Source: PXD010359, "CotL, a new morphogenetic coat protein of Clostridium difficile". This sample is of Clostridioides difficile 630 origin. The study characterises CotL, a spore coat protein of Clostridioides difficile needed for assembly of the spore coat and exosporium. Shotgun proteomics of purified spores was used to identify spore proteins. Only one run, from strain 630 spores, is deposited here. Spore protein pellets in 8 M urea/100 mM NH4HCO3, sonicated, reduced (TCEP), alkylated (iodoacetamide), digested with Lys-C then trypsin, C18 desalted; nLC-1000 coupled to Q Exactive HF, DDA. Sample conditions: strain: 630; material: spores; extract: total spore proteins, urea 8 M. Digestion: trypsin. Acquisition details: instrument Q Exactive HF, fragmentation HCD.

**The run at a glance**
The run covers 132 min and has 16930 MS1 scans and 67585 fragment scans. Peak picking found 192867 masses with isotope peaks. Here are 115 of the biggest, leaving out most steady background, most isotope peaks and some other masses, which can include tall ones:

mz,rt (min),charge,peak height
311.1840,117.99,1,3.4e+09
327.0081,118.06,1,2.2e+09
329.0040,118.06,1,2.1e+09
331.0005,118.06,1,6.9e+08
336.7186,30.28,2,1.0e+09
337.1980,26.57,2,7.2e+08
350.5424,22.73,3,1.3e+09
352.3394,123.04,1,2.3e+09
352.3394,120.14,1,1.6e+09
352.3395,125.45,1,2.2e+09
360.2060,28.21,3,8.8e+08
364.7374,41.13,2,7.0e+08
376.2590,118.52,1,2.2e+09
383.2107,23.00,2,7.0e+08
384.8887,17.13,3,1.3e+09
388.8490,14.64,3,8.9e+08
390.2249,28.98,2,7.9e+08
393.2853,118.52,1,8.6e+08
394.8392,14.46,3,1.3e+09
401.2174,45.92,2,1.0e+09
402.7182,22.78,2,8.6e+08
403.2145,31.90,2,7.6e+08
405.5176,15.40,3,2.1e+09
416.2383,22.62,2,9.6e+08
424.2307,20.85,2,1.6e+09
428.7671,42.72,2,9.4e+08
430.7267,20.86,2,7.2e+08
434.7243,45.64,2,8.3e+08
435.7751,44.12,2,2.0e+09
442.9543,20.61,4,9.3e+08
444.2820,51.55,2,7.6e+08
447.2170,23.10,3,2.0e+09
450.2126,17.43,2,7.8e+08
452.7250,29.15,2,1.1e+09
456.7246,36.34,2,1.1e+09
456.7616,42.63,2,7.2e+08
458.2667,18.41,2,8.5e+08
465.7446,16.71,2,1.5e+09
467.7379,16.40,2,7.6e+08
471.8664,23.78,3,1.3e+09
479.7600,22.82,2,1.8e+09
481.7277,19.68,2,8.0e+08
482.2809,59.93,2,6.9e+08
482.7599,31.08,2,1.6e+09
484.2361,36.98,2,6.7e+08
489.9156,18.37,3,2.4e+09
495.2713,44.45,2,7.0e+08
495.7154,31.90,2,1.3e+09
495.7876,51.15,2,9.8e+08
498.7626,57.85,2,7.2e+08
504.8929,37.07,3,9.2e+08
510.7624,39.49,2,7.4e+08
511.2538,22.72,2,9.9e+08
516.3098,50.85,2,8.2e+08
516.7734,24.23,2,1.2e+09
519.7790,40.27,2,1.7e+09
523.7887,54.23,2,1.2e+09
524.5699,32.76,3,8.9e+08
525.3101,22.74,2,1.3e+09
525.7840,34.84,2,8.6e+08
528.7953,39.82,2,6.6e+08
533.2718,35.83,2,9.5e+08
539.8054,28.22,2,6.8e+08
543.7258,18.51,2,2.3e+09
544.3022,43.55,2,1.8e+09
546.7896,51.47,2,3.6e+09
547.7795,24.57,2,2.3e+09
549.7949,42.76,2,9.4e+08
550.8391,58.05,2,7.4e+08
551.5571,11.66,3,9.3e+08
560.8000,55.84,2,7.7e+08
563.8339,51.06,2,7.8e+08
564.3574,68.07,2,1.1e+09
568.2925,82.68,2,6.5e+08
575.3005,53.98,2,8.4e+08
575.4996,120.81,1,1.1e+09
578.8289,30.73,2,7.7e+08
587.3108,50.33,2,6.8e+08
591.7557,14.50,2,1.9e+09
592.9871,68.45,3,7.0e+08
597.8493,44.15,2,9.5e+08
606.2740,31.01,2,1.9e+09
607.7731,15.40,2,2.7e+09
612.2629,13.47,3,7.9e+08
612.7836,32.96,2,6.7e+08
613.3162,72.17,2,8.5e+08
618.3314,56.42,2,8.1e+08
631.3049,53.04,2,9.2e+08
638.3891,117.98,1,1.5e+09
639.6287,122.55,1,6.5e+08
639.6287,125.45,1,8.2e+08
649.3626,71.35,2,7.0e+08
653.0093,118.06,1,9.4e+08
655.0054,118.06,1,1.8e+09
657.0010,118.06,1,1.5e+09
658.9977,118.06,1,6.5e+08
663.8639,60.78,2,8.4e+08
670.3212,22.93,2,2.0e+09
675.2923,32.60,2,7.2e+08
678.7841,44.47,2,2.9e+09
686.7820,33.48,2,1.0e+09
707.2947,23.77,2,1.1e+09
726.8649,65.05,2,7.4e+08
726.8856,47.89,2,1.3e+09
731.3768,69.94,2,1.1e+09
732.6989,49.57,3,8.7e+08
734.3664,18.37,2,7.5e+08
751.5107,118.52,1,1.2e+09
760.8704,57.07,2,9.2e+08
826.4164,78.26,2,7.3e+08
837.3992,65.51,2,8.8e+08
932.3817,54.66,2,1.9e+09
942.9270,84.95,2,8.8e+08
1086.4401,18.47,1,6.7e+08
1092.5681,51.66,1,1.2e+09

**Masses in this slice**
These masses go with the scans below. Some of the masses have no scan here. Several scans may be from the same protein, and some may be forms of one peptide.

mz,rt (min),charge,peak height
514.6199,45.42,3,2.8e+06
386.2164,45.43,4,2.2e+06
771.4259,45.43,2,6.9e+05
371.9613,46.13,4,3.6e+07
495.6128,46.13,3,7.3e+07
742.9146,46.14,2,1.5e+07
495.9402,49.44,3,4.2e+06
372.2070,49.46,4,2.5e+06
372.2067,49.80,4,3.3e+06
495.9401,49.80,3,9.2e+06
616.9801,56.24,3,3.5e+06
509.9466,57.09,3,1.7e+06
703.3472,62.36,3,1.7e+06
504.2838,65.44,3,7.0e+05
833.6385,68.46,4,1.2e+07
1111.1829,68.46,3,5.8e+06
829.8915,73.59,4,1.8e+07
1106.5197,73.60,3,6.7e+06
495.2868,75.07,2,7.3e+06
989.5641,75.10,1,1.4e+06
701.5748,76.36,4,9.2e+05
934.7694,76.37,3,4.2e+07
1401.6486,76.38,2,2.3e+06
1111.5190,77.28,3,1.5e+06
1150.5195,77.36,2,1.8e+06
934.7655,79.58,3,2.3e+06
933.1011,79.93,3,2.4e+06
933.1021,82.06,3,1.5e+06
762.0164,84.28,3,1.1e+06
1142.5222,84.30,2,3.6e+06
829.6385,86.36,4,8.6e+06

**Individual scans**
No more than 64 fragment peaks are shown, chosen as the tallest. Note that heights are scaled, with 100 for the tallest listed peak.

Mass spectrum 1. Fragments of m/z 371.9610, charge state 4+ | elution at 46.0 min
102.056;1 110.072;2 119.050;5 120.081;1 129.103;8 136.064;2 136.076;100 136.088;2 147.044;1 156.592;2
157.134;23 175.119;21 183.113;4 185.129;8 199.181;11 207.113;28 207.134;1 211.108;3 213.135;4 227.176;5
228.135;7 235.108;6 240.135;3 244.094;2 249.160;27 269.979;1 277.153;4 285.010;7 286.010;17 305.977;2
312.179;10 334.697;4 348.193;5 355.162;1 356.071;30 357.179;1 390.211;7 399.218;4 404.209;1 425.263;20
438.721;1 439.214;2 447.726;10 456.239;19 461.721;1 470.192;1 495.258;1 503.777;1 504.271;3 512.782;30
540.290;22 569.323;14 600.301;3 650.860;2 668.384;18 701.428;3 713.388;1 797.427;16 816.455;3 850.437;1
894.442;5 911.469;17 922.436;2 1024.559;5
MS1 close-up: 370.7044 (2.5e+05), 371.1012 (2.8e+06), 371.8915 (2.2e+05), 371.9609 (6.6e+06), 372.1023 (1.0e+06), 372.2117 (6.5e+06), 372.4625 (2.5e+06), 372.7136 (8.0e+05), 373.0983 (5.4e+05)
Labelled peaks: 175.12 = y1 +R, 312.18 = y2 +H, 156.59 = y2(2+), 425.26 = y3 +L, 213.14 = y3(2+), 540.29 = y4 +D, 668.38 = y5 +K, 334.70 = y5(2+), 797.43 = y6 +E, 399.22 = y6(2+), 911.47 = y7 +N, 456.24 = y7(2+), 1024.56 = y8 +L, 512.78 = y8(2+), 569.32 = y9(2+) +I, 650.86 = y10(2+) +Y, 185.13 = b2 +LA, 348.19 = b3 +Y, 390.21 = y6-18(2+), 894.44 = y7-17, 447.73 = y7-17(2+), 503.78 = y8-18(2+), 504.27 = y8-17(2+), 157.13 = a2, 199.18 = internal IL-28, 207.11 = internal AY-28, 227.18 = internal IL, 228.14 = internal LN, 235.11 = internal AY, 244.09 = internal NE, 249.16 = internal YI-28, 277.15 = internal YI, 357.18 = internal LNE, 102.06 = imm. E, 110.07 = imm. H, 136.08 = imm. Y
Peptide matches:
#1 LAYILNEKDLHR (confidence 99%)
From: Aminotransferase (aspB, Q18BK6)

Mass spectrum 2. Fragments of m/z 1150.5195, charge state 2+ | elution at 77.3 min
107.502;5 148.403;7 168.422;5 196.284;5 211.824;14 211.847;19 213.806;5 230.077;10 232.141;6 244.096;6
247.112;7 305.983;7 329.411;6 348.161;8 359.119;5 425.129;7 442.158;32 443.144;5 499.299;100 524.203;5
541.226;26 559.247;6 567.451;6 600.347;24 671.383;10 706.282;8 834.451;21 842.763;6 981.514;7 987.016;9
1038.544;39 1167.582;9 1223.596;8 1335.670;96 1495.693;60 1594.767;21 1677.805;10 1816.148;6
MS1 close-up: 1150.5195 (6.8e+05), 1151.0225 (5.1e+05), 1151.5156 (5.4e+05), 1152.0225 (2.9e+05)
Labelled peaks: 232.14 = y2 +GR, 499.30 = y5 +PGL, 600.35 = y6 +T, 671.38 = y7 +A, 834.45 = y8 +Y, 981.51 = y9 +F, 1038.54 = y10 +G, 1167.58 = y11 +E, 1335.67 = y13 +PA, 1495.69 = y14 +C(cam), 1594.77 = y15 +V, 230.08 = b2 +DN, 359.12 = b3 +E, 706.28 = b6 +TVM(ox), 1677.81 = y16-64, 442.16 = b4-18, 443.14 = b4-17, 541.23 = b5-18, 247.11 = internal VM(ox), 348.16 = internal TVM(ox)
Peptide matches:
#1 DNETVM(ox)VC(cam)PAEGFYATPGLGR (confidence 99%)
From: Aminotransferase (aspB, Q18BK6)

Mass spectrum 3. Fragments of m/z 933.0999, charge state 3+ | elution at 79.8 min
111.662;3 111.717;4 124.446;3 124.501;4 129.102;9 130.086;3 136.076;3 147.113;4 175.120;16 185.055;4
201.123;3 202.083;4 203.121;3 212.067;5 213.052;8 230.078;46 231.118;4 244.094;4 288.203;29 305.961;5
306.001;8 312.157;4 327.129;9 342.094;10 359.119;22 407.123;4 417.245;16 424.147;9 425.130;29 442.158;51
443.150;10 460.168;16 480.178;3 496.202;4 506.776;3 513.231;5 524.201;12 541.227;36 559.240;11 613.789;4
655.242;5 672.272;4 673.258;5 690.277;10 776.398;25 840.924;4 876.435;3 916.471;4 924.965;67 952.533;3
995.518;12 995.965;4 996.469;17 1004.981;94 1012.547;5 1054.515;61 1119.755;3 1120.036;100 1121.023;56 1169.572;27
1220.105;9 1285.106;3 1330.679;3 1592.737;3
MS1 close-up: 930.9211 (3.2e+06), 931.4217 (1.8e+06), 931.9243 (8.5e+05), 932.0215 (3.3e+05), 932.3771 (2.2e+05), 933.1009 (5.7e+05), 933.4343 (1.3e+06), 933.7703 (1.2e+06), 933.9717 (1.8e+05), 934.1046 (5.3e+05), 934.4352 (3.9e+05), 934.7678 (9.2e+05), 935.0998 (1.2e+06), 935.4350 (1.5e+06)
Labelled peaks: 175.12 = y1 +R, 288.20 = y2 +I, 417.25 = y3 +E, 1012.55 = y9, 506.78 = y9(2+), 776.40 = y14(2+), 840.92 = y15(2+) +E, 876.44 = y16(2+) +A, 924.97 = y17(2+) +P, 1004.98 = y18(2+) +C(cam), 1054.52 = y19(2+) +V, 1120.04 = y20(2+) +M, 1169.57 = y21(2+) +V, 1220.11 = y22(2+) +T, 230.08 = b2 +DN, 359.12 = b3 +E, 460.17 = b4 +T, 559.24 = b5 +V, 690.28 = b6 +M, 995.52 = y9-17, 1330.68 = y12-17, 996.47 = y18-17(2+), 212.07 = b2-18, 213.05 = b2-17, 342.09 = b3-17, 442.16 = b4-18, 541.23 = b5-18, 672.27 = b6-18, 673.26 = b6-17, 202.08 = a2, 201.12 = internal TV, 203.12 = internal VM-28, 231.12 = internal VM, 244.09 = internal NE, 136.08 = imm. Y
Peptide matches:
#1 DNETVMVC(cam)PAEGFYATPGLGRDEIR (confidence 99%)
From: Aminotransferase (aspB, Q18BK6)

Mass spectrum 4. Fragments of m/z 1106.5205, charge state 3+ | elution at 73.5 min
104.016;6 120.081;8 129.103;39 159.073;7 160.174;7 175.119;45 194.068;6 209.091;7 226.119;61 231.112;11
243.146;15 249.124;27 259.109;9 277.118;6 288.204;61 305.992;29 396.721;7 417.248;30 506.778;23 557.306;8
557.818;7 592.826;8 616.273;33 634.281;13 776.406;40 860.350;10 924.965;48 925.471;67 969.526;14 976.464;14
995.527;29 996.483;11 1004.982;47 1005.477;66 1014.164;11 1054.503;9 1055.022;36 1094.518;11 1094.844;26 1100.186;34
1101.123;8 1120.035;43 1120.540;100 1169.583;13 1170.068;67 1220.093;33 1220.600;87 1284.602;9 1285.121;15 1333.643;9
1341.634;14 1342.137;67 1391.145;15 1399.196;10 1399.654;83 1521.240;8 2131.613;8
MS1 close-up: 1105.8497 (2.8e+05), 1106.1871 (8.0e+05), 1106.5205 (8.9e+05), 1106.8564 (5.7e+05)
Labelled peaks: 175.12 = y1 +R, 288.20 = y2 +I, 417.25 = y3 +E, 506.78 = y9(2+), 557.31 = y10(2+) +T, 592.83 = y11(2+) +A, 776.41 = y14(2+) +GFY, 924.97 = y17(2+) +PAE, 1004.98 = y18(2+) +C(cam), 1054.50 = y19(2+) +V, 1120.04 = y20(2+) +M, 1169.58 = y21(2+) +V, 1220.09 = y22(2+) +T, 1284.60 = y23(2+) +E, 1341.63 = y24(2+) +N, 277.12 = b2 +EF, 634.28 = b5 +NKD, 995.53 = y9-17, 996.48 = y18-17(2+), 259.11 = b2-18, 616.27 = b5-18, 860.35 = b7-17, 249.12 = a2, 1100.19 = precursor-17(3+), 120.08 = imm. F, 925.47 = y17(2+) isotope, 1005.48 = y18(2+) isotope, 1120.54 = y20(2+) isotope, 1220.60 = y22(2+) isotope, 1342.14 = y24(2+) isotope
Peptide matches:
#1 EFNKDNETVMVC(cam)PAEGFYATPGLGRDEIR picked at isotope +2 (confidence 85%)
#2 EFNKDN(deam)ETVMVC(cam)PAEGFYATPGLGRDEIR picked at isotope +1 (confidence 15%)
The 1 Da shift has two readings: isotope or deamidation.
From: Aminotransferase (aspB, Q18BK6)

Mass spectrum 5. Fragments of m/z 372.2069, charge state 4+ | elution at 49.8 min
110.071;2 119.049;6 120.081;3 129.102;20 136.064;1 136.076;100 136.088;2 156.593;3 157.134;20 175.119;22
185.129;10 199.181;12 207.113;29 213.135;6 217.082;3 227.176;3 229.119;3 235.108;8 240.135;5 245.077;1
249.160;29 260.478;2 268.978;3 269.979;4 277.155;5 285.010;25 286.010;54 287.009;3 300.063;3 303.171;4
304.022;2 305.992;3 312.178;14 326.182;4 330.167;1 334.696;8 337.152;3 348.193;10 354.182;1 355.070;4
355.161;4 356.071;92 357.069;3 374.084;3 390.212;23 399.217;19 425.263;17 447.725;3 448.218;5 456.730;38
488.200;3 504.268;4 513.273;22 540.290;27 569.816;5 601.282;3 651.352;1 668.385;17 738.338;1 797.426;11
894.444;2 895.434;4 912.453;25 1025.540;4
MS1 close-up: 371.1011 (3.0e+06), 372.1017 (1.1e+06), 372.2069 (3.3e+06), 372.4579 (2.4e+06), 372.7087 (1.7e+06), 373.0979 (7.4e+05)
Against scan 1, the neutral mass is about 0.98 Da heavier. Shared peaks include scan 1's y2(2+), y3, y3(2+), y4, y5, y5(2+), y6 and y6(2+). Shifted by that mass, divided by the ion's charge: that scan's y7 to 912.45, y7(2+) to 456.73, y8 to 1025.54, y8(2+) to 513.27, y9(2+) to 569.82.
Labelled peaks: 175.12 = y1 +R, 312.18 = y2 +H, 156.59 = y2(2+), 425.26 = y3 +L, 213.14 = y3(2+), 540.29 = y4 +D, 668.39 = y5 +K, 334.70 = y5(2+), 797.43 = y6 +E, 399.22 = y6(2+), 912.45 = y7 +N(deam), 456.73 = y7(2+), 1025.54 = y8 +L, 513.27 = y8(2+), 569.82 = y9(2+) +I, 651.35 = y10(2+) +Y, 185.13 = b2 +LA, 348.19 = b3 +Y, 326.18 = y5-17(2+), 390.21 = y6-18(2+), 894.44 = y7-18, 895.43 = y7-17, 447.73 = y7-18(2+), 448.22 = y7-17(2+), 504.27 = y8-18(2+), 157.13 = a2, 199.18 = internal IL-28, 207.11 = internal AY-28, 217.08 = internal N(deam)E-28, 227.18 = internal IL, 229.12 = internal LN(deam), 235.11 = internal AY, 245.08 = internal N(deam)E, 249.16 = internal YI-28, 277.16 = internal YI, 488.20 = internal N(deam)EKD, 110.07 = imm. H, 136.08 = imm. Y
Peptide matches:
#1 LAYILN(deam)EKDLHR (confidence 99%)
From: Aminotransferase (aspB, Q18BK6)

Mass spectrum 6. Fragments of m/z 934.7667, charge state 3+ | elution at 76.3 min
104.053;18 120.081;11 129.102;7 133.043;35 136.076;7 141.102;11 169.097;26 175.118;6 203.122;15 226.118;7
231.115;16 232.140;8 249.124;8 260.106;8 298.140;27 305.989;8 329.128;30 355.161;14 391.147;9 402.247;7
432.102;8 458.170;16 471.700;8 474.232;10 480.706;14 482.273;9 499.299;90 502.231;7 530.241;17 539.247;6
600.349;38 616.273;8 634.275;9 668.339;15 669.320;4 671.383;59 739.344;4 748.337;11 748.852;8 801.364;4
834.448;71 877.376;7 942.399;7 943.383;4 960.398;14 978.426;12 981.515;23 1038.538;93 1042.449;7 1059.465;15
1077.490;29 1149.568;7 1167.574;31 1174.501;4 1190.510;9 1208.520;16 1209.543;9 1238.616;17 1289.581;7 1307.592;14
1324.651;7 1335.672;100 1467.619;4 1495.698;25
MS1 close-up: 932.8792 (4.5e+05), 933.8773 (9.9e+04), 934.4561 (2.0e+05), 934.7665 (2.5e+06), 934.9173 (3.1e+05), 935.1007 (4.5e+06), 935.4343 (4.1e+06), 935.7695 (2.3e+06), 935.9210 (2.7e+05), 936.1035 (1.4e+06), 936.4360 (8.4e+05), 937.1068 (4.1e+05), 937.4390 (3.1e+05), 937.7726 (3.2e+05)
Against scan 2, the neutral mass is about 502.25 Da heavier. The peaks in common include scan 2's y6, y7, y8, y9, y10, y11, y13 and y14. Shifted by that mass: that scan's b6 to 1208.52 (b10 here).
Labelled peaks: 175.12 = y1 +R, 232.14 = y2 +G, 402.25 = y4 +GL, 499.30 = y5 +P, 600.35 = y6 +T, 671.38 = y7 +A, 834.45 = y8 +Y, 981.52 = y9 +F, 1038.54 = y10 +G, 1167.57 = y11 +E, 1238.62 = y12 +A, 1335.67 = y13 +P, 668.34 = y13(2+), 1495.70 = y14 +C(cam), 634.28 = b5, 748.34 = b6 +N, 877.38 = b7 +E, 978.43 = b8 +T, 1077.49 = b9 +V, 539.25 = b9(2+), 1208.52 = b10 +M, 1307.59 = b11 +V, 1467.62 = b12 +C(cam), 482.27 = y5-17, 1149.57 = y11-18, 739.34 = y14-18(2+), 502.23 = b4-17, 616.27 = b5-18, 960.40 = b8-18, 480.71 = b8-18(2+), 1059.47 = b9-18, 530.24 = b9-18(2+), 1190.51 = b10-18, 1289.58 = b11-18, 249.12 = a2, 141.10 = internal PA-28, 169.10 = internal PA, 203.12 = internal VM-28, 231.12 = internal VM, 260.11 = internal VC(cam), 298.14 = internal PAE, 329.13 = internal C(cam)PA, 355.16 = internal PAEG, 391.15 = internal MVC(cam), 458.17 = internal C(cam)PAE, 104.05 = imm. M, 120.08 = imm. F, 133.04 = imm. C(cam), 136.08 = imm. Y
Peptide matches:
#1 EFNKDNETVMVC(cam)PAEGFYATPGLGR (confidence 99%)
From: Aminotransferase (aspB, Q18BK6)

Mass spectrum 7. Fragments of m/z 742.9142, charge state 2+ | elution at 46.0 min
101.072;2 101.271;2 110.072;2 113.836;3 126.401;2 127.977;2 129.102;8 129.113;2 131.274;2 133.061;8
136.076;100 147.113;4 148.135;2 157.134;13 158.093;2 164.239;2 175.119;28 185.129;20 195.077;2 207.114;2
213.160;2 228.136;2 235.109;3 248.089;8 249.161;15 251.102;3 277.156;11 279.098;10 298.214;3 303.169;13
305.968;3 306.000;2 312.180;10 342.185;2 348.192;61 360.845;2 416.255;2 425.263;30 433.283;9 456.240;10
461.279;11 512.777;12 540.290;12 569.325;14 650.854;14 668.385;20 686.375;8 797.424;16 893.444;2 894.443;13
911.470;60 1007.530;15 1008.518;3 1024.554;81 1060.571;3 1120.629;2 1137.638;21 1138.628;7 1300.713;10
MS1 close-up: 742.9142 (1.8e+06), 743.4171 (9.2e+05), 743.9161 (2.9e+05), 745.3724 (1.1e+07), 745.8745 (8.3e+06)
Same neutral mass as scan 1, in a different charge state and at about the same time. Shared peaks include scan 1's y5, y6, y7, y7(2+), y8, y8(2+), y9(2+) and y10(2+).
Labelled peaks: 175.12 = y1 +R, 312.18 = y2 +H, 425.26 = y3 +L, 540.29 = y4 +D, 668.39 = y5 +K, 797.42 = y6 +E, 911.47 = y7 +N, 456.24 = y7(2+), 1024.55 = y8 +L, 512.78 = y8(2+), 1137.64 = y9 +I, 569.33 = y9(2+), 1300.71 = y10 +Y, 650.85 = y10(2+), 686.38 = y11(2+) +A, 185.13 = b2 +LA, 348.19 = b3 +Y, 461.28 = b4 +I, 1060.57 = b9, 158.09 = y1-17, 894.44 = y7-17, 1007.53 = y8-17, 157.13 = a2, 433.28 = a4, 207.11 = internal AY-28, 228.14 = internal LN, 235.11 = internal AY, 249.16 = internal YI-28, 277.16 = internal YI, 110.07 = imm. H, 129.11 = imm. R, 136.08 = imm. Y
Peptide matches:
#1 LAYILNEKDLHR (confidence 99%)
From: Aminotransferase (aspB, Q18BK6)

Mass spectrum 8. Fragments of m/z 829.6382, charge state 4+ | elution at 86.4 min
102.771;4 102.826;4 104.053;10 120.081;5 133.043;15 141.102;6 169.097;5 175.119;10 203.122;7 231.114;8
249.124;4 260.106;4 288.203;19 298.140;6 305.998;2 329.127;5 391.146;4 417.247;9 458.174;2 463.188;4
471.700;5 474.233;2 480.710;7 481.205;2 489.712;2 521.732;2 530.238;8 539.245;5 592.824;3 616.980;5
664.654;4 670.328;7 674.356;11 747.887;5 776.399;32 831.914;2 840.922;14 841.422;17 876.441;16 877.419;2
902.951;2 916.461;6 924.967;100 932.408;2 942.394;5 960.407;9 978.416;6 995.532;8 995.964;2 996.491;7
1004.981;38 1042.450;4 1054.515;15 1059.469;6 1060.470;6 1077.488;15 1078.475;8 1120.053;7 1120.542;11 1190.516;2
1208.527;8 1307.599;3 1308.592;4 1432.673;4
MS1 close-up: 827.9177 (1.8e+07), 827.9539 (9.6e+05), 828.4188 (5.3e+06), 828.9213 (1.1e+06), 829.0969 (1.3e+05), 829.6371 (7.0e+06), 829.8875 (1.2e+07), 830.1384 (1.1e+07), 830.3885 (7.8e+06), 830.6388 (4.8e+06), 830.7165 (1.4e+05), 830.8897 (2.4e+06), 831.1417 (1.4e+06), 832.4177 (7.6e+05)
Relative to scan 6, the neutral mass is about 513.25 Da heavier. The peaks in common include that scan's b8, b9, b9(2+), b10, b11 and y1. Shifted by that mass, divided by the ion's charge: that scan's y13(2+) to 924.97 (y17(2+) here).
Labelled peaks: 175.12 = y1 +R, 288.20 = y2 +I, 417.25 = y3 +E, 592.82 = y11(2+), 674.36 = y12(2+) +Y, 747.89 = y13(2+) +F, 776.40 = y14(2+) +G, 840.92 = y15(2+) +E, 876.44 = y16(2+) +A, 924.97 = y17(2+) +P, 616.98 = y17(3+), 1004.98 = y18(2+) +C(cam), 670.33 = y18(3+), 1054.52 = y19(2+) +V, 978.42 = b8, 489.71 = b8(2+), 1077.49 = b9 +V, 539.25 = b9(2+), 1208.53 = b10 +M, 1307.60 = b11 +V, 995.53 = y9-17, 831.91 = y15-18(2+), 916.46 = y17-17(2+), 960.41 = b8-18, 480.71 = b8-18(2+), 481.21 = b8-17(2+), 1059.47 = b9-18, 530.24 = b9-18(2+), 1190.52 = b10-18, 249.12 = a2, 141.10 = internal PA-28, 169.10 = internal PA, 203.12 = internal VM-28, 231.11 = internal VM, 260.11 = internal VC(cam), 298.14 = internal PAE, 329.13 = internal C(cam)PA, 391.15 = internal MVC(cam), 458.17 = internal C(cam)PAE, 104.05 = imm. M, 120.08 = imm. F, 133.04 = imm. C(cam), 841.42 = y15(2+) isotope, 1060.47 = b9-18 isotope, 1308.59 = b11 isotope
Peptide matches:
#1 EFNKDNETVMVC(cam)PAEGFYATPGLGRDEIR (confidence 99%)
From: Aminotransferase (aspB, Q18BK6)

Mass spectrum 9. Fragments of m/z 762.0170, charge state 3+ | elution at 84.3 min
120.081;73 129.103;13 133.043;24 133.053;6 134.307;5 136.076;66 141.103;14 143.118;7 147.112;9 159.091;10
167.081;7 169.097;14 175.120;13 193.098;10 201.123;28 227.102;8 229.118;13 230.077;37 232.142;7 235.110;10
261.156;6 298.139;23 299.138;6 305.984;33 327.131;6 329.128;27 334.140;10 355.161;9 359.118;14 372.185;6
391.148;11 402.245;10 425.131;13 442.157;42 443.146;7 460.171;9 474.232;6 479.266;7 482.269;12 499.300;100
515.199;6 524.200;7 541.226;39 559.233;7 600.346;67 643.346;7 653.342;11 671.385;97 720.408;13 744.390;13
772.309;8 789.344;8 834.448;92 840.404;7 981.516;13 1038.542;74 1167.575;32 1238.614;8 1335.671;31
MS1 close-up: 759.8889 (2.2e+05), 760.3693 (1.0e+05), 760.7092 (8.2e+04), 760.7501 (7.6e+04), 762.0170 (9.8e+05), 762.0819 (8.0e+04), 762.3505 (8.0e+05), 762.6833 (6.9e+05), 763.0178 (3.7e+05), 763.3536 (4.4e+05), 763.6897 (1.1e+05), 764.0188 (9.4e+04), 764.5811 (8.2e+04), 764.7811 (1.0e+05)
Relative to scan 2, the neutral mass is about 16.00 Da lighter. Shared peaks include that scan's y5, y6, y7, y8, y9, y10, y11 and y13.
Labelled peaks: 175.12 = y1 +R, 232.14 = y2 +G, 402.25 = y4 +GL, 499.30 = y5 +P, 600.35 = y6 +T, 671.39 = y7 +A, 834.45 = y8 +Y, 981.52 = y9 +F, 1038.54 = y10 +G, 1167.58 = y11 +E, 1238.61 = y12 +A, 1335.67 = y13 +P, 230.08 = b2 +DN, 359.12 = b3 +E, 460.17 = b4 +T, 559.23 = b5 +V, 789.34 = b7 +MV, 482.27 = y5-17, 442.16 = b4-18, 443.15 = b4-17, 541.23 = b5-18, 772.31 = b7-17, 141.10 = internal PA-28, 169.10 = internal PA, 201.12 = internal TV, 235.11 = internal YA, 298.14 = internal PAE, 329.13 = internal C(cam)PA, 334.14 = internal EGF, 355.16 = internal PAEG, 391.15 = internal MVC(cam), 120.08 = imm. F, 133.04 = imm. C(cam), 136.08 = imm. Y
Peptide matches:
#1 DNETVMVC(cam)PAEGFYATPGLGR (confidence 99%)
From: Aminotransferase (aspB, Q18BK6)

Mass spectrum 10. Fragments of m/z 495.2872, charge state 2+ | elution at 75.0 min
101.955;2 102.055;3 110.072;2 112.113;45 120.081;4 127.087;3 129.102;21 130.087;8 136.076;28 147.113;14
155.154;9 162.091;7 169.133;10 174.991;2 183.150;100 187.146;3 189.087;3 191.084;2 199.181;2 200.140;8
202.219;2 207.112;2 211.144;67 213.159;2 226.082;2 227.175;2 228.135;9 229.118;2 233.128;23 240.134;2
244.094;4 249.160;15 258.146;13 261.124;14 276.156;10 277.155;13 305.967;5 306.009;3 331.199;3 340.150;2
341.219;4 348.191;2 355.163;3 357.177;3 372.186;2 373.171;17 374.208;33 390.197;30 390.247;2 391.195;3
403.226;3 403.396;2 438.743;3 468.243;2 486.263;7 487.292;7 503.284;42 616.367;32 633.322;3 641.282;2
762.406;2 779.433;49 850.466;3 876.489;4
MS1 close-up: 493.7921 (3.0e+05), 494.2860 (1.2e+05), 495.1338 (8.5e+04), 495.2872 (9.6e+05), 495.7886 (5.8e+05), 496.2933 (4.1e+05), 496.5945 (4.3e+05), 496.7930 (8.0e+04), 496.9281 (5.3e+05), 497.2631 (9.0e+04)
Labelled peaks: 147.11 = y1 +K, 276.16 = y2 +E, 390.20 = y3 +N, 503.28 = y4 +L, 616.37 = y5 +I, 779.43 = y6 +Y, 850.47 = y7 +A, 211.14 = b2 +(+26)-LA, 374.21 = b3 +Y, 487.29 = b4 +I, 129.10 = y1-18, 130.09 = y1-17, 258.15 = y2-18, 372.19 = y3-18, 373.17 = y3-17, 762.41 = y6-17, 112.11 = a1, 183.15 = a2, 199.18 = internal IL-28, 200.14 = internal LN-28, 226.08 = internal NE-18, 227.18 = internal IL, 228.14 = internal LN, 244.09 = internal NE, 249.16 = internal YI-28, 277.16 = internal YI, 341.22 = internal ILN, 348.19 = internal AYI, 357.18 = internal LNE, 102.06 = imm. E, 136.08 = imm. Y
Peptide matches:
#1 (+26)-LAYILNEK (confidence 85%)
#2 something else (confidence 15%)
From: Aminotransferase (aspB, Q18BK6)

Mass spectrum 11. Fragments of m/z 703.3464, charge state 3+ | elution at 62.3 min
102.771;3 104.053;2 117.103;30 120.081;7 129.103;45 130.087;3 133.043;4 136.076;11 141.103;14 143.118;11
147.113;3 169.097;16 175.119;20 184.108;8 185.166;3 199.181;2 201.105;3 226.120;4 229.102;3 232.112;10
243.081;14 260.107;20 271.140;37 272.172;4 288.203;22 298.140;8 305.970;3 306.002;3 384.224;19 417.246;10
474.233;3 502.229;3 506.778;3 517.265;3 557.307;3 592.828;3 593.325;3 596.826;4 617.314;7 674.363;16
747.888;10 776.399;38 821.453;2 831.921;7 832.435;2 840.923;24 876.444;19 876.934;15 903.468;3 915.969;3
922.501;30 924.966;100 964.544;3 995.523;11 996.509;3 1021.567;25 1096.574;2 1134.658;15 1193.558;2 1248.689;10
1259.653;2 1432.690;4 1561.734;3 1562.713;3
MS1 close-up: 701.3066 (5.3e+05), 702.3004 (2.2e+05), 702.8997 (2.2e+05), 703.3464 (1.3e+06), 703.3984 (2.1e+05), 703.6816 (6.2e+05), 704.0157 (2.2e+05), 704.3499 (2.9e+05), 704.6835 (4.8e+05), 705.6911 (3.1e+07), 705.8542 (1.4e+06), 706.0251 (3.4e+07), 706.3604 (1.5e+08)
Relative to scan 3, the neutral mass is about 689.26 Da lighter. The peaks in common include that scan's y1, y2, y3, y9(2+), y14(2+), y15(2+), y16(2+) and y17(2+).
Labelled peaks: 175.12 = y1 +R, 288.20 = y2 +I, 417.25 = y3 +E, 506.78 = y9(2+), 557.31 = y10(2+) +T, 592.83 = y11(2+) +A, 674.36 = y12(2+) +Y, 747.89 = y13(2+) +F, 776.40 = y14(2+) +G, 840.92 = y15(2+) +E, 876.44 = y16(2+) +A, 924.97 = y17(2+) +P, 260.11 = b2 +VC(cam), 995.52 = y9-17, 1096.57 = y10-17, 831.92 = y15-18(2+), 915.97 = y17-18(2+), 232.11 = a2, 141.10 = internal PA-28, 169.10 = internal PA, 298.14 = internal PAE, 502.23 = internal PAEGF, 120.08 = imm. F, 133.04 = imm. C(cam), 136.08 = imm. Y, 593.33 = y11(2+) isotope
Peptide matches:
#1 VC(cam)PAEGFYATPGLGRDEIR (confidence 99%)
From: Aminotransferase (aspB, Q18BK6)

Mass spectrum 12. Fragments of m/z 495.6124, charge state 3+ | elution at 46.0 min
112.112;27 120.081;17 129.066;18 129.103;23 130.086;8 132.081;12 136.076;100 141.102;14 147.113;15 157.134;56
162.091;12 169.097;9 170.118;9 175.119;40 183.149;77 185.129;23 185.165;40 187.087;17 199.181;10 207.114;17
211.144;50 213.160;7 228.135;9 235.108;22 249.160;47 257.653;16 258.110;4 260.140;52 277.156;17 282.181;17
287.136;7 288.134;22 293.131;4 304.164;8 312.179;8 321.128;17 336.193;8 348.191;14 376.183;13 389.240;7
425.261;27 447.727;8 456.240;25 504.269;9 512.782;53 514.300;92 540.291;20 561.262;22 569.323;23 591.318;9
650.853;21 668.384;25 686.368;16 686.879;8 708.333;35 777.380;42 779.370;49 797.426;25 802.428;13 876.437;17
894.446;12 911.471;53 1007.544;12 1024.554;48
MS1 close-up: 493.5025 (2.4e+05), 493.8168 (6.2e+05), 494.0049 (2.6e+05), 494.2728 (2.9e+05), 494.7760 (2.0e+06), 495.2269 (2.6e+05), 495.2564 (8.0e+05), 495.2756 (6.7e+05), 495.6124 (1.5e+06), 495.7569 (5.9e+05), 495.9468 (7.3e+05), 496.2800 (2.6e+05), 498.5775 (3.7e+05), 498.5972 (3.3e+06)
The same neutral mass as scan 1, at another charge and at about the same time. The peaks in common include that scan's y5, y6, y7, y7(2+), y8, y8(2+), y9(2+) and y10(2+).
Labelled peaks: 175.12 = y1 +R, 312.18 = y2 +H, 425.26 = y3 +L, 540.29 = y4 +D, 668.38 = y5 +K, 797.43 = y6 +E, 911.47 = y7 +N, 456.24 = y7(2+), 1024.55 = y8 +L, 512.78 = y8(2+), 569.32 = y9(2+) +I, 650.85 = y10(2+) +Y, 686.37 = y11(2+) +A, 185.13 = b2 +LA, 348.19 = b3 +Y, 894.45 = y7-17, 447.73 = y7-17(2+), 504.27 = y8-17(2+), 157.13 = a2, 136.08 = imm. Y
Peptide matches:
#1 LAYILNEKDLHR (confidence 99%)
From: Aminotransferase (aspB, Q18BK6)

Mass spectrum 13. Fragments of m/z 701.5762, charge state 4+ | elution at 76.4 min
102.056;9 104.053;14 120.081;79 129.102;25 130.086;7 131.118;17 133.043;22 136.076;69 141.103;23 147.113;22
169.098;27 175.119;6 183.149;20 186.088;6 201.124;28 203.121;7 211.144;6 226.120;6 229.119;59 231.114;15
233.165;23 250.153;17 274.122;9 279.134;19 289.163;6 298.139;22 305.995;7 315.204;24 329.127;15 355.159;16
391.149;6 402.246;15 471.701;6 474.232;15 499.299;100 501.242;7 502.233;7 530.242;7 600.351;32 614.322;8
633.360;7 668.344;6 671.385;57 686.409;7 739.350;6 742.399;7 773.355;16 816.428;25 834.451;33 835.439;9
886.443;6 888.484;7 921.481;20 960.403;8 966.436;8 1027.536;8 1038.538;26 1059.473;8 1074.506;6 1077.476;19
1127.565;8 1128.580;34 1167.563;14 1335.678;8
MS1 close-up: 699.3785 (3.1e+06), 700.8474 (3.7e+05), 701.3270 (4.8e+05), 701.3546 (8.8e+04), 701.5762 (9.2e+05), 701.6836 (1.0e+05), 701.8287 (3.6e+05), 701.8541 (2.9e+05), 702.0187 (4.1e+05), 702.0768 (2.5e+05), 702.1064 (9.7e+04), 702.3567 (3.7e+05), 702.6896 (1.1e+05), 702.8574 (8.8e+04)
Labelled peaks: 175.12 = y1 +R, 402.25 = y4 +GLG, 499.30 = y5 +P, 250.15 = y5(2+), 600.35 = y6 +T, 671.39 = y7 +A, 834.45 = y8 +Y, 1038.54 = y10 +GF, 1167.56 = y11 +E, 1335.68 = y13 +PA, 668.34 = y13(2+), 1077.48 = b9, 816.43 = y8-18, 739.35 = y14-18(2+), 501.24 = b4-18, 502.23 = b4-17, 960.40 = b8-18, 1059.47 = b9-18, 530.24 = b9-18(2+), 102.06 = a1, 141.10 = internal PA-28, 169.10 = internal PA, 201.12 = internal TV, 203.12 = internal VM-28, 231.11 = internal VM, 298.14 = internal PAE, 329.13 = internal C(cam)PA, 355.16 = internal PAEG, 391.15 = internal MVC(cam), 104.05 = imm. M, 120.08 = imm. F, 133.04 = imm. C(cam), 136.08 = imm. Y
Peptide matches:
#1 EFNKDNETVMVC(cam)PAEGFYATPGLGR picked at isotope +1 (confidence 90%)
From: Aminotransferase (aspB, Q18BK6)

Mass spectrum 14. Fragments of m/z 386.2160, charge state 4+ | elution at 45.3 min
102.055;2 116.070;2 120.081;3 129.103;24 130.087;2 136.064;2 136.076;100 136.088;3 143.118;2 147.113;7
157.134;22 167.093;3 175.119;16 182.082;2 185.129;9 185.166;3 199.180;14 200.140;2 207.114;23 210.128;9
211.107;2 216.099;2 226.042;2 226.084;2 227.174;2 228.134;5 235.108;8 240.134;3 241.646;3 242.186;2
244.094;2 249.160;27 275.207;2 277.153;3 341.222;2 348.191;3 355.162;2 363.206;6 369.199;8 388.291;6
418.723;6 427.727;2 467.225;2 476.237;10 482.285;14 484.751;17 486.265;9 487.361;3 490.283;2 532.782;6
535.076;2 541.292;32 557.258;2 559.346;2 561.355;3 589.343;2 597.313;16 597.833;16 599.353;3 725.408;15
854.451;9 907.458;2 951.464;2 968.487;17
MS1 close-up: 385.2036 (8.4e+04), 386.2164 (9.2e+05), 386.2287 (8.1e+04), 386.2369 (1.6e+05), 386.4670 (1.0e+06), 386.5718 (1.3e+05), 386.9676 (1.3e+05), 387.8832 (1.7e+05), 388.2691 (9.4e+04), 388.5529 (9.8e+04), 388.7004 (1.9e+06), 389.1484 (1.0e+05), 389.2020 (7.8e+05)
Compared with scan 12, this peptide measures about 57.02 Da heavier. Shared peaks include scan 12's b2, b3 and y1. Moved by the same mass: scan 12's y2 to 369.20, y3 to 482.29, y4 to 597.31, y5 to 725.41, y6 to 854.45.
Labelled peaks: 175.12 = y1 +R, 369.20 = y2 +H(cam), 482.29 = y3 +L, 241.65 = y3(2+), 597.31 = y4 +D, 725.41 = y5 +K, 363.21 = y5(2+), 854.45 = y6 +E, 427.73 = y6(2+), 968.49 = y7 +N, 484.75 = y7(2+), 541.29 = y8(2+) +L, 597.83 = y9(2+) +I, 185.13 = b2 +LA, 348.19 = b3 +Y, 418.72 = y6-18(2+), 951.46 = y7-17, 476.24 = y7-17(2+), 532.78 = y8-17(2+), 157.13 = a2, 199.18 = internal IL-28, 200.14 = internal LN-28, 207.11 = internal AY-28, 216.10 = internal NE-28, 226.08 = internal NE-18, 227.17 = internal IL, 228.13 = internal LN, 235.11 = internal AY, 244.09 = internal NE, 249.16 = internal YI-28, 277.15 = internal YI, 102.06 = imm. E, 136.08 = imm. Y
Peptide matches:
#1 LAYILNEKDLH(cam)R (confidence 90%)
From: Aminotransferase (aspB, Q18BK6)

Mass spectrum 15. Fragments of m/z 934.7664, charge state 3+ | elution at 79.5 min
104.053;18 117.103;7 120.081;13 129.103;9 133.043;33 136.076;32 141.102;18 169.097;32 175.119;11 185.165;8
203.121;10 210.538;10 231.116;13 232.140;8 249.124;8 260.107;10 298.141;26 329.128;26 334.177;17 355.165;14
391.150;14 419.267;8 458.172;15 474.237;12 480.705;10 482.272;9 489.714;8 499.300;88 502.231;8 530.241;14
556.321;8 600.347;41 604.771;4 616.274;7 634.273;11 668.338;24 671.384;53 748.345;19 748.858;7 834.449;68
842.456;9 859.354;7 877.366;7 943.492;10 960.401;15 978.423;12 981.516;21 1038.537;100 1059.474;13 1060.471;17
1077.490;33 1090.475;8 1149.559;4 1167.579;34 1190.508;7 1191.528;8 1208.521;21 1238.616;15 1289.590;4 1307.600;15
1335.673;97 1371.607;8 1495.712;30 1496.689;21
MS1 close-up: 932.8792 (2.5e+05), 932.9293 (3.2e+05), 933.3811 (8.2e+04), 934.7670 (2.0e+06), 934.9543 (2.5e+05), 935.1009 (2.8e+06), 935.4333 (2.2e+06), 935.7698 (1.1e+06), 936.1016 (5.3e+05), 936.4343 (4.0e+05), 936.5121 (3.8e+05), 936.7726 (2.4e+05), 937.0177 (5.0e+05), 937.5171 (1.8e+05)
The same precursor as scan 6, but 3 min later. Shared peaks include that scan's y8, y9, y10, y11, y12, y13, y13(2+) and y14.
Labelled peaks: 175.12 = y1 +R, 232.14 = y2 +G, 499.30 = y5 +PGL, 600.35 = y6 +T, 671.38 = y7 +A, 834.45 = y8 +Y, 981.52 = y9 +F, 1038.54 = y10 +G, 1167.58 = y11 +E, 1238.62 = y12 +A, 1335.67 = y13 +P, 668.34 = y13(2+), 1495.71 = y14 +C(cam), 748.35 = y14(2+), 877.37 = b7, 978.42 = b8 +T, 489.71 = b8(2+), 1077.49 = b9 +V, 1208.52 = b10 +M, 604.77 = b10(2+), 1307.60 = b11 +V, 482.27 = y5-17, 1149.56 = y11-18, 502.23 = b4-17, 616.27 = b5-18, 859.35 = b7-18, 960.40 = b8-18, 480.71 = b8-18(2+), 1059.47 = b9-18, 1060.47 = b9-17, 530.24 = b9-18(2+), 1190.51 = b10-18, 1289.59 = b11-18, 249.12 = a2, 141.10 = internal PA-28, 169.10 = internal PA, 203.12 = internal VM-28, 231.12 = internal VM, 260.11 = internal VC(cam), 298.14 = internal PAE, 329.13 = internal C(cam)PA, 355.17 = internal PAEG, 391.15 = internal MVC(cam), 458.17 = internal C(cam)PAE, 104.05 = imm. M, 120.08 = imm. F, 133.04 = imm. C(cam), 136.08 = imm. Y
Peptide matches:
#1 EFNKDNETVMVC(cam)PAEGFYATPGLGR (confidence 99%)
From: Aminotransferase (aspB, Q18BK6)

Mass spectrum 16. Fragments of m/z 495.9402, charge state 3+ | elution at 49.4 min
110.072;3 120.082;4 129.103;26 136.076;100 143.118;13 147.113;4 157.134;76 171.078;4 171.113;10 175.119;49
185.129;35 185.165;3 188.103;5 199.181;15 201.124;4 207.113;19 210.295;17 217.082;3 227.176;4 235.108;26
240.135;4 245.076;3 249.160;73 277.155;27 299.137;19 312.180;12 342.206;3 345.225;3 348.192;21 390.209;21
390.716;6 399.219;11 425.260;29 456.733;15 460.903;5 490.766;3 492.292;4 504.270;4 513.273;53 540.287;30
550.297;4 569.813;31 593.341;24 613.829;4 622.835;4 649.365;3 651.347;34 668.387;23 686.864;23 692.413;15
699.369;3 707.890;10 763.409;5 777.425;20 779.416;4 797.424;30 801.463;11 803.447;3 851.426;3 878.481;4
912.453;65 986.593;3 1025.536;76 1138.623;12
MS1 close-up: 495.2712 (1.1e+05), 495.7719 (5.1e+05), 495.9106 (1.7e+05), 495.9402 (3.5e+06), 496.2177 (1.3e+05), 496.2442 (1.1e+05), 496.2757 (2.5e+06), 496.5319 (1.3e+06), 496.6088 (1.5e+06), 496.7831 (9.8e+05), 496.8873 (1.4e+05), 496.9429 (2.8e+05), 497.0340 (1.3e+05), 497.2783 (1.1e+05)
The same neutral mass as scan 5, at another charge and at about the same time. The peaks in common include scan 5's y6, y6(2+), y7, y7(2+), y8, y8(2+), y9(2+) and y10(2+).
Labelled peaks: 175.12 = y1 +R, 312.18 = y2 +H, 425.26 = y3 +L, 540.29 = y4 +D, 668.39 = y5 +K, 797.42 = y6 +E, 399.22 = y6(2+), 912.45 = y7 +N(deam), 456.73 = y7(2+), 1025.54 = y8 +L, 513.27 = y8(2+), 1138.62 = y9 +I, 569.81 = y9(2+), 651.35 = y10(2+) +Y, 686.86 = y11(2+) +A, 185.13 = b2 +LA, 348.19 = b3 +Y, 779.42 = y6-18, 390.21 = y6-18(2+), 504.27 = y8-18(2+), 157.13 = a2, 199.18 = internal IL-28, 207.11 = internal AY-28, 217.08 = internal N(deam)E-28, 227.18 = internal IL, 235.11 = internal AY, 245.08 = internal N(deam)E, 249.16 = internal YI-28, 277.16 = internal YI, 342.21 = internal ILN(deam), 110.07 = imm. H, 136.08 = imm. Y
Peptide matches:
#1 LAYILN(deam)EKDLHR (confidence 99%)
From: Aminotransferase (aspB, Q18BK6)

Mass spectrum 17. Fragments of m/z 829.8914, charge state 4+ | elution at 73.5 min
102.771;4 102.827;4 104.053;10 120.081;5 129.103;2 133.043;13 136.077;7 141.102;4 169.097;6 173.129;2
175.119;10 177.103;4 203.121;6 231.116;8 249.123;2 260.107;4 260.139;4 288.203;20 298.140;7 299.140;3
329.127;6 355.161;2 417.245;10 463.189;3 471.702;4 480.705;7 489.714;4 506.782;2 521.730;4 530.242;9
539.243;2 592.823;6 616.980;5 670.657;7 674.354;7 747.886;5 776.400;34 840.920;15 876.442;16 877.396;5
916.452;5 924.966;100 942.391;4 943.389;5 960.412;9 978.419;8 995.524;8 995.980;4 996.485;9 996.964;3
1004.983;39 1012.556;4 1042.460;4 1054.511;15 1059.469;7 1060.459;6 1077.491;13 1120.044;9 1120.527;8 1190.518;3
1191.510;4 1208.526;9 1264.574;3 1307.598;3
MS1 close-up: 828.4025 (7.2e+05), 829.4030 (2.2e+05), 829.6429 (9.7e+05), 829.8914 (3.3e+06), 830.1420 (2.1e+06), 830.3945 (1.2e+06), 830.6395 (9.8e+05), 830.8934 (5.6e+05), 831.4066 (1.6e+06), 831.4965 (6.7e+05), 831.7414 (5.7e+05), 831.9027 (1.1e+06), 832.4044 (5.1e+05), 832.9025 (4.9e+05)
Labelled peaks: 175.12 = y1 +R, 288.20 = y2 +I, 417.25 = y3 +E, 1012.56 = y9, 506.78 = y9(2+), 592.82 = y11(2+) +AT, 674.35 = y12(2+) +Y, 747.89 = y13(2+) +F, 776.40 = y14(2+) +G, 840.92 = y15(2+) +E, 876.44 = y16(2+) +A, 924.97 = y17(2+) +P, 616.98 = y17(3+), 1004.98 = y18(2+) +C(cam), 1054.51 = y19(2+) +V, 1120.04 = y20(2+) +M, 978.42 = b8, 489.71 = b8(2+), 1077.49 = b9 +V, 539.24 = b9(2+), 1208.53 = b10 +M, 1307.60 = b11 +V, 995.52 = y9-17, 916.45 = y17-17(2+), 995.98 = y18-18(2+), 960.41 = b8-18, 480.71 = b8-18(2+), 1059.47 = b9-18, 1060.46 = b9-17, 530.24 = b9-18(2+), 1190.52 = b10-18, 1191.51 = b10-17, 249.12 = a2, 141.10 = internal PA-28, 169.10 = internal PA, 203.12 = internal VM-28, 231.12 = internal VM, 260.11 = internal VC(cam), 298.14 = internal PAE, 329.13 = internal C(cam)PA, 355.16 = internal PAEG, 104.05 = imm. M, 120.08 = imm. F, 133.04 = imm. C(cam), 136.08 = imm. Y, 996.49 = y18-18(2+) isotope
Peptide matches:
#1 EFNKDNETVMVC(cam)PAEGFYATPGLGRDEIR picked at isotope +1 (confidence 99%)
From: Aminotransferase (aspB, Q18BK6)

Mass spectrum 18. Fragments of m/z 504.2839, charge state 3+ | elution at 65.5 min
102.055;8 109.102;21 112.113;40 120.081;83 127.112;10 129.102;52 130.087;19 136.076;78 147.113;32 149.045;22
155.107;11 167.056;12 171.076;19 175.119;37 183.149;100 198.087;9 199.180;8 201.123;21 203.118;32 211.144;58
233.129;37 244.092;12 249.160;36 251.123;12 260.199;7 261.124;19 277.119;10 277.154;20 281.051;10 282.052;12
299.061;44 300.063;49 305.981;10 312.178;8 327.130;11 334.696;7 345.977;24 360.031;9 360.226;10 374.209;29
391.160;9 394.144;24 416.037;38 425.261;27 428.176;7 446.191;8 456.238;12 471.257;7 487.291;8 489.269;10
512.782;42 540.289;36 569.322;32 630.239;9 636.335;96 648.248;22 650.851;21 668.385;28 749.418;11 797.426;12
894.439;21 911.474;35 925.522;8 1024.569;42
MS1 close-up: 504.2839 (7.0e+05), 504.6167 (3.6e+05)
Relative to scan 12, this peptide measures about 26.01 Da heavier. The peaks in common include scan 12's y4, y5, y6, y7, y7(2+), y8(2+), y9(2+) and y10(2+). Shifted by that mass: that scan's b2 to 211.14, b3 to 374.21.
Labelled peaks: 175.12 = y1 +R, 312.18 = y2 +H, 425.26 = y3 +L, 540.29 = y4 +D, 668.39 = y5 +K, 334.70 = y5(2+), 797.43 = y6 +E, 911.47 = y7 +N, 456.24 = y7(2+), 512.78 = y8(2+) +L, 569.32 = y9(2+) +I, 650.85 = y10(2+) +Y, 211.14 = b2 +(+26)-LA, 374.21 = b3 +Y, 487.29 = b4 +I, 894.44 = y7-17, 112.11 = a1, 183.15 = a2, 244.09 = internal NE, 249.16 = internal YI-28, 277.15 = internal YI, 102.06 = imm. E, 136.08 = imm. Y
Peptide matches:
#1 (+26)-LAYILNEKDLHR (confidence 85%)
#2 something else (confidence 15%)
From: Aminotransferase (aspB, Q18BK6)

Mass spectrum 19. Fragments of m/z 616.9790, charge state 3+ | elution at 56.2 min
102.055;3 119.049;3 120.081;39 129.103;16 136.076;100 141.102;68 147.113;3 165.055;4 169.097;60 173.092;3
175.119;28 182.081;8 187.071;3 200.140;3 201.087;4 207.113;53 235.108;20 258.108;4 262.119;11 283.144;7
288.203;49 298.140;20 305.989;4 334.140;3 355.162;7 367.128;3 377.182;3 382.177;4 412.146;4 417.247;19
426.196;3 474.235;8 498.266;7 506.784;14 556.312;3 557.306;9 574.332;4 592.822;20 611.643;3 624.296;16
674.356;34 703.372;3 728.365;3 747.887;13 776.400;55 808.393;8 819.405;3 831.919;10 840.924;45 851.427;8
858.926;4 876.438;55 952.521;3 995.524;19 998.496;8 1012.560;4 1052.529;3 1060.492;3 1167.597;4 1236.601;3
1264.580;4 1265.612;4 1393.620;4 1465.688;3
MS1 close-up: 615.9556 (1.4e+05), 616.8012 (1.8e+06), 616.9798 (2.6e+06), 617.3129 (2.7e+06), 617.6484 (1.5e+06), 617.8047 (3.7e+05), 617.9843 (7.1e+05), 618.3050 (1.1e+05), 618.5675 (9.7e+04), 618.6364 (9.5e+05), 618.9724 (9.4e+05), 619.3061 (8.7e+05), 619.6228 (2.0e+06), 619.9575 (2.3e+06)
Relative to scan 11, the neutral mass is about 259.10 Da lighter. Shared peaks include that scan's y9(2+), y10(2+), y11(2+), y12(2+), y13(2+), y14(2+), y15(2+) and y16(2+).
Labelled peaks: 175.12 = y1 +R, 288.20 = y2 +I, 417.25 = y3 +E, 1012.56 = y9, 506.78 = y9(2+), 557.31 = y10(2+) +T, 592.82 = y11(2+) +A, 674.36 = y12(2+) +Y, 747.89 = y13(2+) +F, 776.40 = y14(2+) +G, 840.92 = y15(2+) +E, 876.44 = y16(2+) +A, 169.10 = b2 +PA, 298.14 = b3 +E, 355.16 = b4 +G, 728.37 = y6-17, 995.52 = y9-17, 498.27 = y9-17(2+), 831.92 = y15-18(2+), 141.10 = a2, 173.09 = internal AT, 187.07 = internal EG, 201.09 = internal AE, 207.11 = internal YA-28, 235.11 = internal YA, 258.11 = internal AEG, 334.14 = internal EGF, 382.18 = internal FYA, 102.06 = imm. E, 120.08 = imm. F, 136.08 = imm. Y
Peptide matches:
#1 PAEGFYATPGLGRDEIR (confidence 99%)
From: Aminotransferase (aspB, Q18BK6)

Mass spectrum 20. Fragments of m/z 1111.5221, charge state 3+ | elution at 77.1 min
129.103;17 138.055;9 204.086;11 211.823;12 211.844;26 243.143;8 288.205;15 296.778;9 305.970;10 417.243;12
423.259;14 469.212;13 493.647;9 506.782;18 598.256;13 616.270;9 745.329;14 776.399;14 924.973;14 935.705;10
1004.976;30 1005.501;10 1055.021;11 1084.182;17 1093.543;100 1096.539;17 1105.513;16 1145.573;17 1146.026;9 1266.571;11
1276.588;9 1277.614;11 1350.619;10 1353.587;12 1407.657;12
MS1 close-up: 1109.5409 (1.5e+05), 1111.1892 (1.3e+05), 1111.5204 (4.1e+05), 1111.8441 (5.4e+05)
Labelled peaks: 288.21 = y2 +IR, 417.24 = y3 +E, 506.78 = y9(2+), 776.40 = y14(2+), 924.97 = y17(2+) +PAE, 1004.98 = y18(2+) +C(cam), 616.27 = b5-18, 1105.51 = precursor-17(3+)
Peptide matches:
#1 EFNKDNETVM(ox)VC(cam)PAEGFYATPGLGRDEIR picked at isotope +1 (confidence 55%)
#2 something else (confidence 45%)
From: Aminotransferase (aspB, Q18BK6), if the peptide is right

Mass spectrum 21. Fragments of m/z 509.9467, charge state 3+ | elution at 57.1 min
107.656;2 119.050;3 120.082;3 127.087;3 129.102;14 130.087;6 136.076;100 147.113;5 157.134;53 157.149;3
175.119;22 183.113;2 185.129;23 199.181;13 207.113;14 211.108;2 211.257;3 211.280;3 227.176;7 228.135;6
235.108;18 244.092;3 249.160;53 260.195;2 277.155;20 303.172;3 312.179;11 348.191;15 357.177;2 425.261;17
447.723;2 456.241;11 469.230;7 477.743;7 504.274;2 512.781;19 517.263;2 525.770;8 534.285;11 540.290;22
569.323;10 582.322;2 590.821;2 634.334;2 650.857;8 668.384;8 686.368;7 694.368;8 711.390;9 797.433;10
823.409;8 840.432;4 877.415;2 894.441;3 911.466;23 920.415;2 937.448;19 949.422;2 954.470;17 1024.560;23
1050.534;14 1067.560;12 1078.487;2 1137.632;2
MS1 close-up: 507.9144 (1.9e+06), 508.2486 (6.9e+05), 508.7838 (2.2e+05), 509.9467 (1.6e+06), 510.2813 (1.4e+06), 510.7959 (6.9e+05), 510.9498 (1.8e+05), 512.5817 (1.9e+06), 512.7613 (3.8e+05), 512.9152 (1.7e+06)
Labelled peaks: none made
Peptide matches: unidentified

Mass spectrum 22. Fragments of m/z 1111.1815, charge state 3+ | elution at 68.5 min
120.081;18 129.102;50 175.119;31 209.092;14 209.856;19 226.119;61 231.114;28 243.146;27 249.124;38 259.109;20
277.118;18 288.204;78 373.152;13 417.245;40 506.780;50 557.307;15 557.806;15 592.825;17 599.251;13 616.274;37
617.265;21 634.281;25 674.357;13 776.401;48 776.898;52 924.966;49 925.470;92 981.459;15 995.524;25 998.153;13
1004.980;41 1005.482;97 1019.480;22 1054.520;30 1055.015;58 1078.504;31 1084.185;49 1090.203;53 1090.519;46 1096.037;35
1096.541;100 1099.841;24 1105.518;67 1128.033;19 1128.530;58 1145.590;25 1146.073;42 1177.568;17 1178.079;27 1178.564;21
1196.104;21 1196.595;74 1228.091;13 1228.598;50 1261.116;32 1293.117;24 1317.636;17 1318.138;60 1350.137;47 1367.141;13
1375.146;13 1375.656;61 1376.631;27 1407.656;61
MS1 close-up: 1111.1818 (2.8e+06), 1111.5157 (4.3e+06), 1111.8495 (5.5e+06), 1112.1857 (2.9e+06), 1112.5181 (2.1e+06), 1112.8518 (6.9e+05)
Against scan 8, the neutral mass is about 16.00 Da heavier. Recurring here: that scan's y2, y3, y11(2+), y12(2+), y14(2+), y17(2+), y18(2+) and y19(2+).
Labelled peaks: 175.12 = y1 +R, 288.20 = y2 +I, 417.25 = y3 +E, 506.78 = y9(2+), 557.31 = y10(2+) +T, 592.83 = y11(2+) +A, 674.36 = y12(2+) +Y, 776.40 = y14(2+) +GF, 924.97 = y17(2+) +PAE, 1004.98 = y18(2+) +C(cam), 1054.52 = y19(2+) +V, 1128.03 = y20(2+) +M(ox), 1177.57 = y21(2+) +V, 1228.09 = y22(2+) +T, 277.12 = b2 +EF, 634.28 = b5 +NKD, 995.52 = y9-17, 1096.04 = y20-64(2+), 259.11 = b2-18, 373.15 = b3-18, 616.27 = b5-18, 617.27 = b5-17, 249.12 = a2, 1105.52 = precursor-17(3+), 120.08 = imm. F, 557.81 = y10(2+) isotope, 776.90 = y14(2+) isotope, 925.47 = y17(2+) isotope, 1005.48 = y18(2+) isotope, 1055.02 = y19(2+) isotope, 1178.08 = y21(2+) isotope
Peptide matches:
#1 EFNKDNETVM(ox)VC(cam)PAEGFYATPGLGRDEIR (confidence 99%)
From: Aminotransferase (aspB, Q18BK6)

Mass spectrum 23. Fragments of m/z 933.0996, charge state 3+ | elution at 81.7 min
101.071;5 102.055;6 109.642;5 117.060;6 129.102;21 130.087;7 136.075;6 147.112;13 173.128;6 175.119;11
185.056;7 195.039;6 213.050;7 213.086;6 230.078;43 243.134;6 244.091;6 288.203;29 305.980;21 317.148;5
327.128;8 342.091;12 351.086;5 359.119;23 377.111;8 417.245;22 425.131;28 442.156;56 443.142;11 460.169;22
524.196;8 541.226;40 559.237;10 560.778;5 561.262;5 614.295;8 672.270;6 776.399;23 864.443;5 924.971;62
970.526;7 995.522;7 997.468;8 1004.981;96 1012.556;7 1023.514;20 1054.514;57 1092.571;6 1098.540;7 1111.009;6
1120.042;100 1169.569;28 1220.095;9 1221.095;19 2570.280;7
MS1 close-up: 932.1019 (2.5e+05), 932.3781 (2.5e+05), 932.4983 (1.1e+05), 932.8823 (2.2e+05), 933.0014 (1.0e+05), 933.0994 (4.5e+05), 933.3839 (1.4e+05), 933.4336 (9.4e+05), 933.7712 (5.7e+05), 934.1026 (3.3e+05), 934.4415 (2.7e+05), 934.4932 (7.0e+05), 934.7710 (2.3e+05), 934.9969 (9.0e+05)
The same precursor as scan 3, but 2 min later. The peaks in common include that scan's y9, y14(2+), y17(2+), y18(2+), y19(2+), y20(2+), y21(2+) and y22(2+).
Labelled peaks: 175.12 = y1 +R, 288.20 = y2 +I, 417.25 = y3 +E, 1012.56 = y9, 776.40 = y14(2+), 924.97 = y17(2+) +PAE, 1004.98 = y18(2+) +C(cam), 1054.51 = y19(2+) +V, 1120.04 = y20(2+) +M, 1169.57 = y21(2+) +V, 1220.10 = y22(2+) +T, 230.08 = b2 +DN, 359.12 = b3 +E, 460.17 = b4 +T, 559.24 = b5 +V, 995.52 = y9-17, 213.05 = b2-17, 342.09 = b3-17, 442.16 = b4-18, 443.14 = b4-17, 541.23 = b5-18, 672.27 = b6-18, 243.13 = internal EI, 244.09 = internal NE, 102.06 = imm. E, 136.08 = imm. Y
Peptide matches:
#1 DNETVMVC(cam)PAEGFYATPGLGRDEIR (confidence 99%)
From: Aminotransferase (aspB, Q18BK6)

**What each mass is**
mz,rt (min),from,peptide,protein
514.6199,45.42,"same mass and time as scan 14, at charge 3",LAYILNEKDLH(cam)R,aspB
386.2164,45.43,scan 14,LAYILNEKDLH(cam)R,aspB
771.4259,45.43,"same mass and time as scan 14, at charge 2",LAYILNEKDLH(cam)R,aspB
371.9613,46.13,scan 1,LAYILNEKDLHR,aspB
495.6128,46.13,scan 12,LAYILNEKDLHR,aspB
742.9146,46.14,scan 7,LAYILNEKDLHR,aspB
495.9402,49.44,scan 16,LAYILN(deam)EKDLHR,aspB
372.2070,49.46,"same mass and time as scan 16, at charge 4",LAYILN(deam)EKDLHR,aspB
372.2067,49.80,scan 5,LAYILN(deam)EKDLHR,aspB
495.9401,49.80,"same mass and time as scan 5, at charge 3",LAYILN(deam)EKDLHR,aspB
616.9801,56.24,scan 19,PAEGFYATPGLGRDEIR,aspB
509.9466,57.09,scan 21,unknown,-
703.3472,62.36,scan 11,VC(cam)PAEGFYATPGLGRDEIR,aspB
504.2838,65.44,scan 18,(+26)-LAYILNEKDLHR,aspB
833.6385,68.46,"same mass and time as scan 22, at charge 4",EFNKDNETVM(ox)VC(cam)PAEGFYATPGLGRDEIR,aspB
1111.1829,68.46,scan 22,EFNKDNETVM(ox)VC(cam)PAEGFYATPGLGRDEIR,aspB
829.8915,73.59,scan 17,EFNKDNETVMVC(cam)PAEGFYATPGLGRDEIR picked at isotope +1,aspB
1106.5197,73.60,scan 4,EFNKDNETVMVC(cam)PAEGFYATPGLGRDEIR picked at isotope +2,aspB
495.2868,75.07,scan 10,(+26)-LAYILNEK,aspB
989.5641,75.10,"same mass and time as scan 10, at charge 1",(+26)-LAYILNEK,aspB
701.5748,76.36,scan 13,EFNKDNETVMVC(cam)PAEGFYATPGLGR picked at isotope +1,aspB
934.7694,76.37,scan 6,EFNKDNETVMVC(cam)PAEGFYATPGLGR,aspB
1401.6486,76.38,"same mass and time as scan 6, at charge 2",EFNKDNETVMVC(cam)PAEGFYATPGLGR,aspB
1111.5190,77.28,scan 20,EFNKDNETVM(ox)VC(cam)PAEGFYATPGLGRDEIR picked at isotope +1 (uncertain),"aspB, if the peptide is right"
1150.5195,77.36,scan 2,DNETVM(ox)VC(cam)PAEGFYATPGLGR,aspB
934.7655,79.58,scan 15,EFNKDNETVMVC(cam)PAEGFYATPGLGR,aspB
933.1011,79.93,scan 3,DNETVMVC(cam)PAEGFYATPGLGRDEIR,aspB
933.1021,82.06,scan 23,DNETVMVC(cam)PAEGFYATPGLGRDEIR,aspB
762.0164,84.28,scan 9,DNETVMVC(cam)PAEGFYATPGLGR,aspB
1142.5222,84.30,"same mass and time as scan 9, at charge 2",DNETVMVC(cam)PAEGFYATPGLGR,aspB
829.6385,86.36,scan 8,EFNKDNETVMVC(cam)PAEGFYATPGLGRDEIR,aspB

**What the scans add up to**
- Scans 1, 2, 3, 4, 5, 6, 7, 8, 9, 10, 11, 12, 13, 14, 15, 16, 17, 18, 19, 22 and 23: 8 peptides of Aminotransferase (aspB, Q18BK6). These scans cover residues 341-381 of its 398 residues. Scan 20 may belong here too.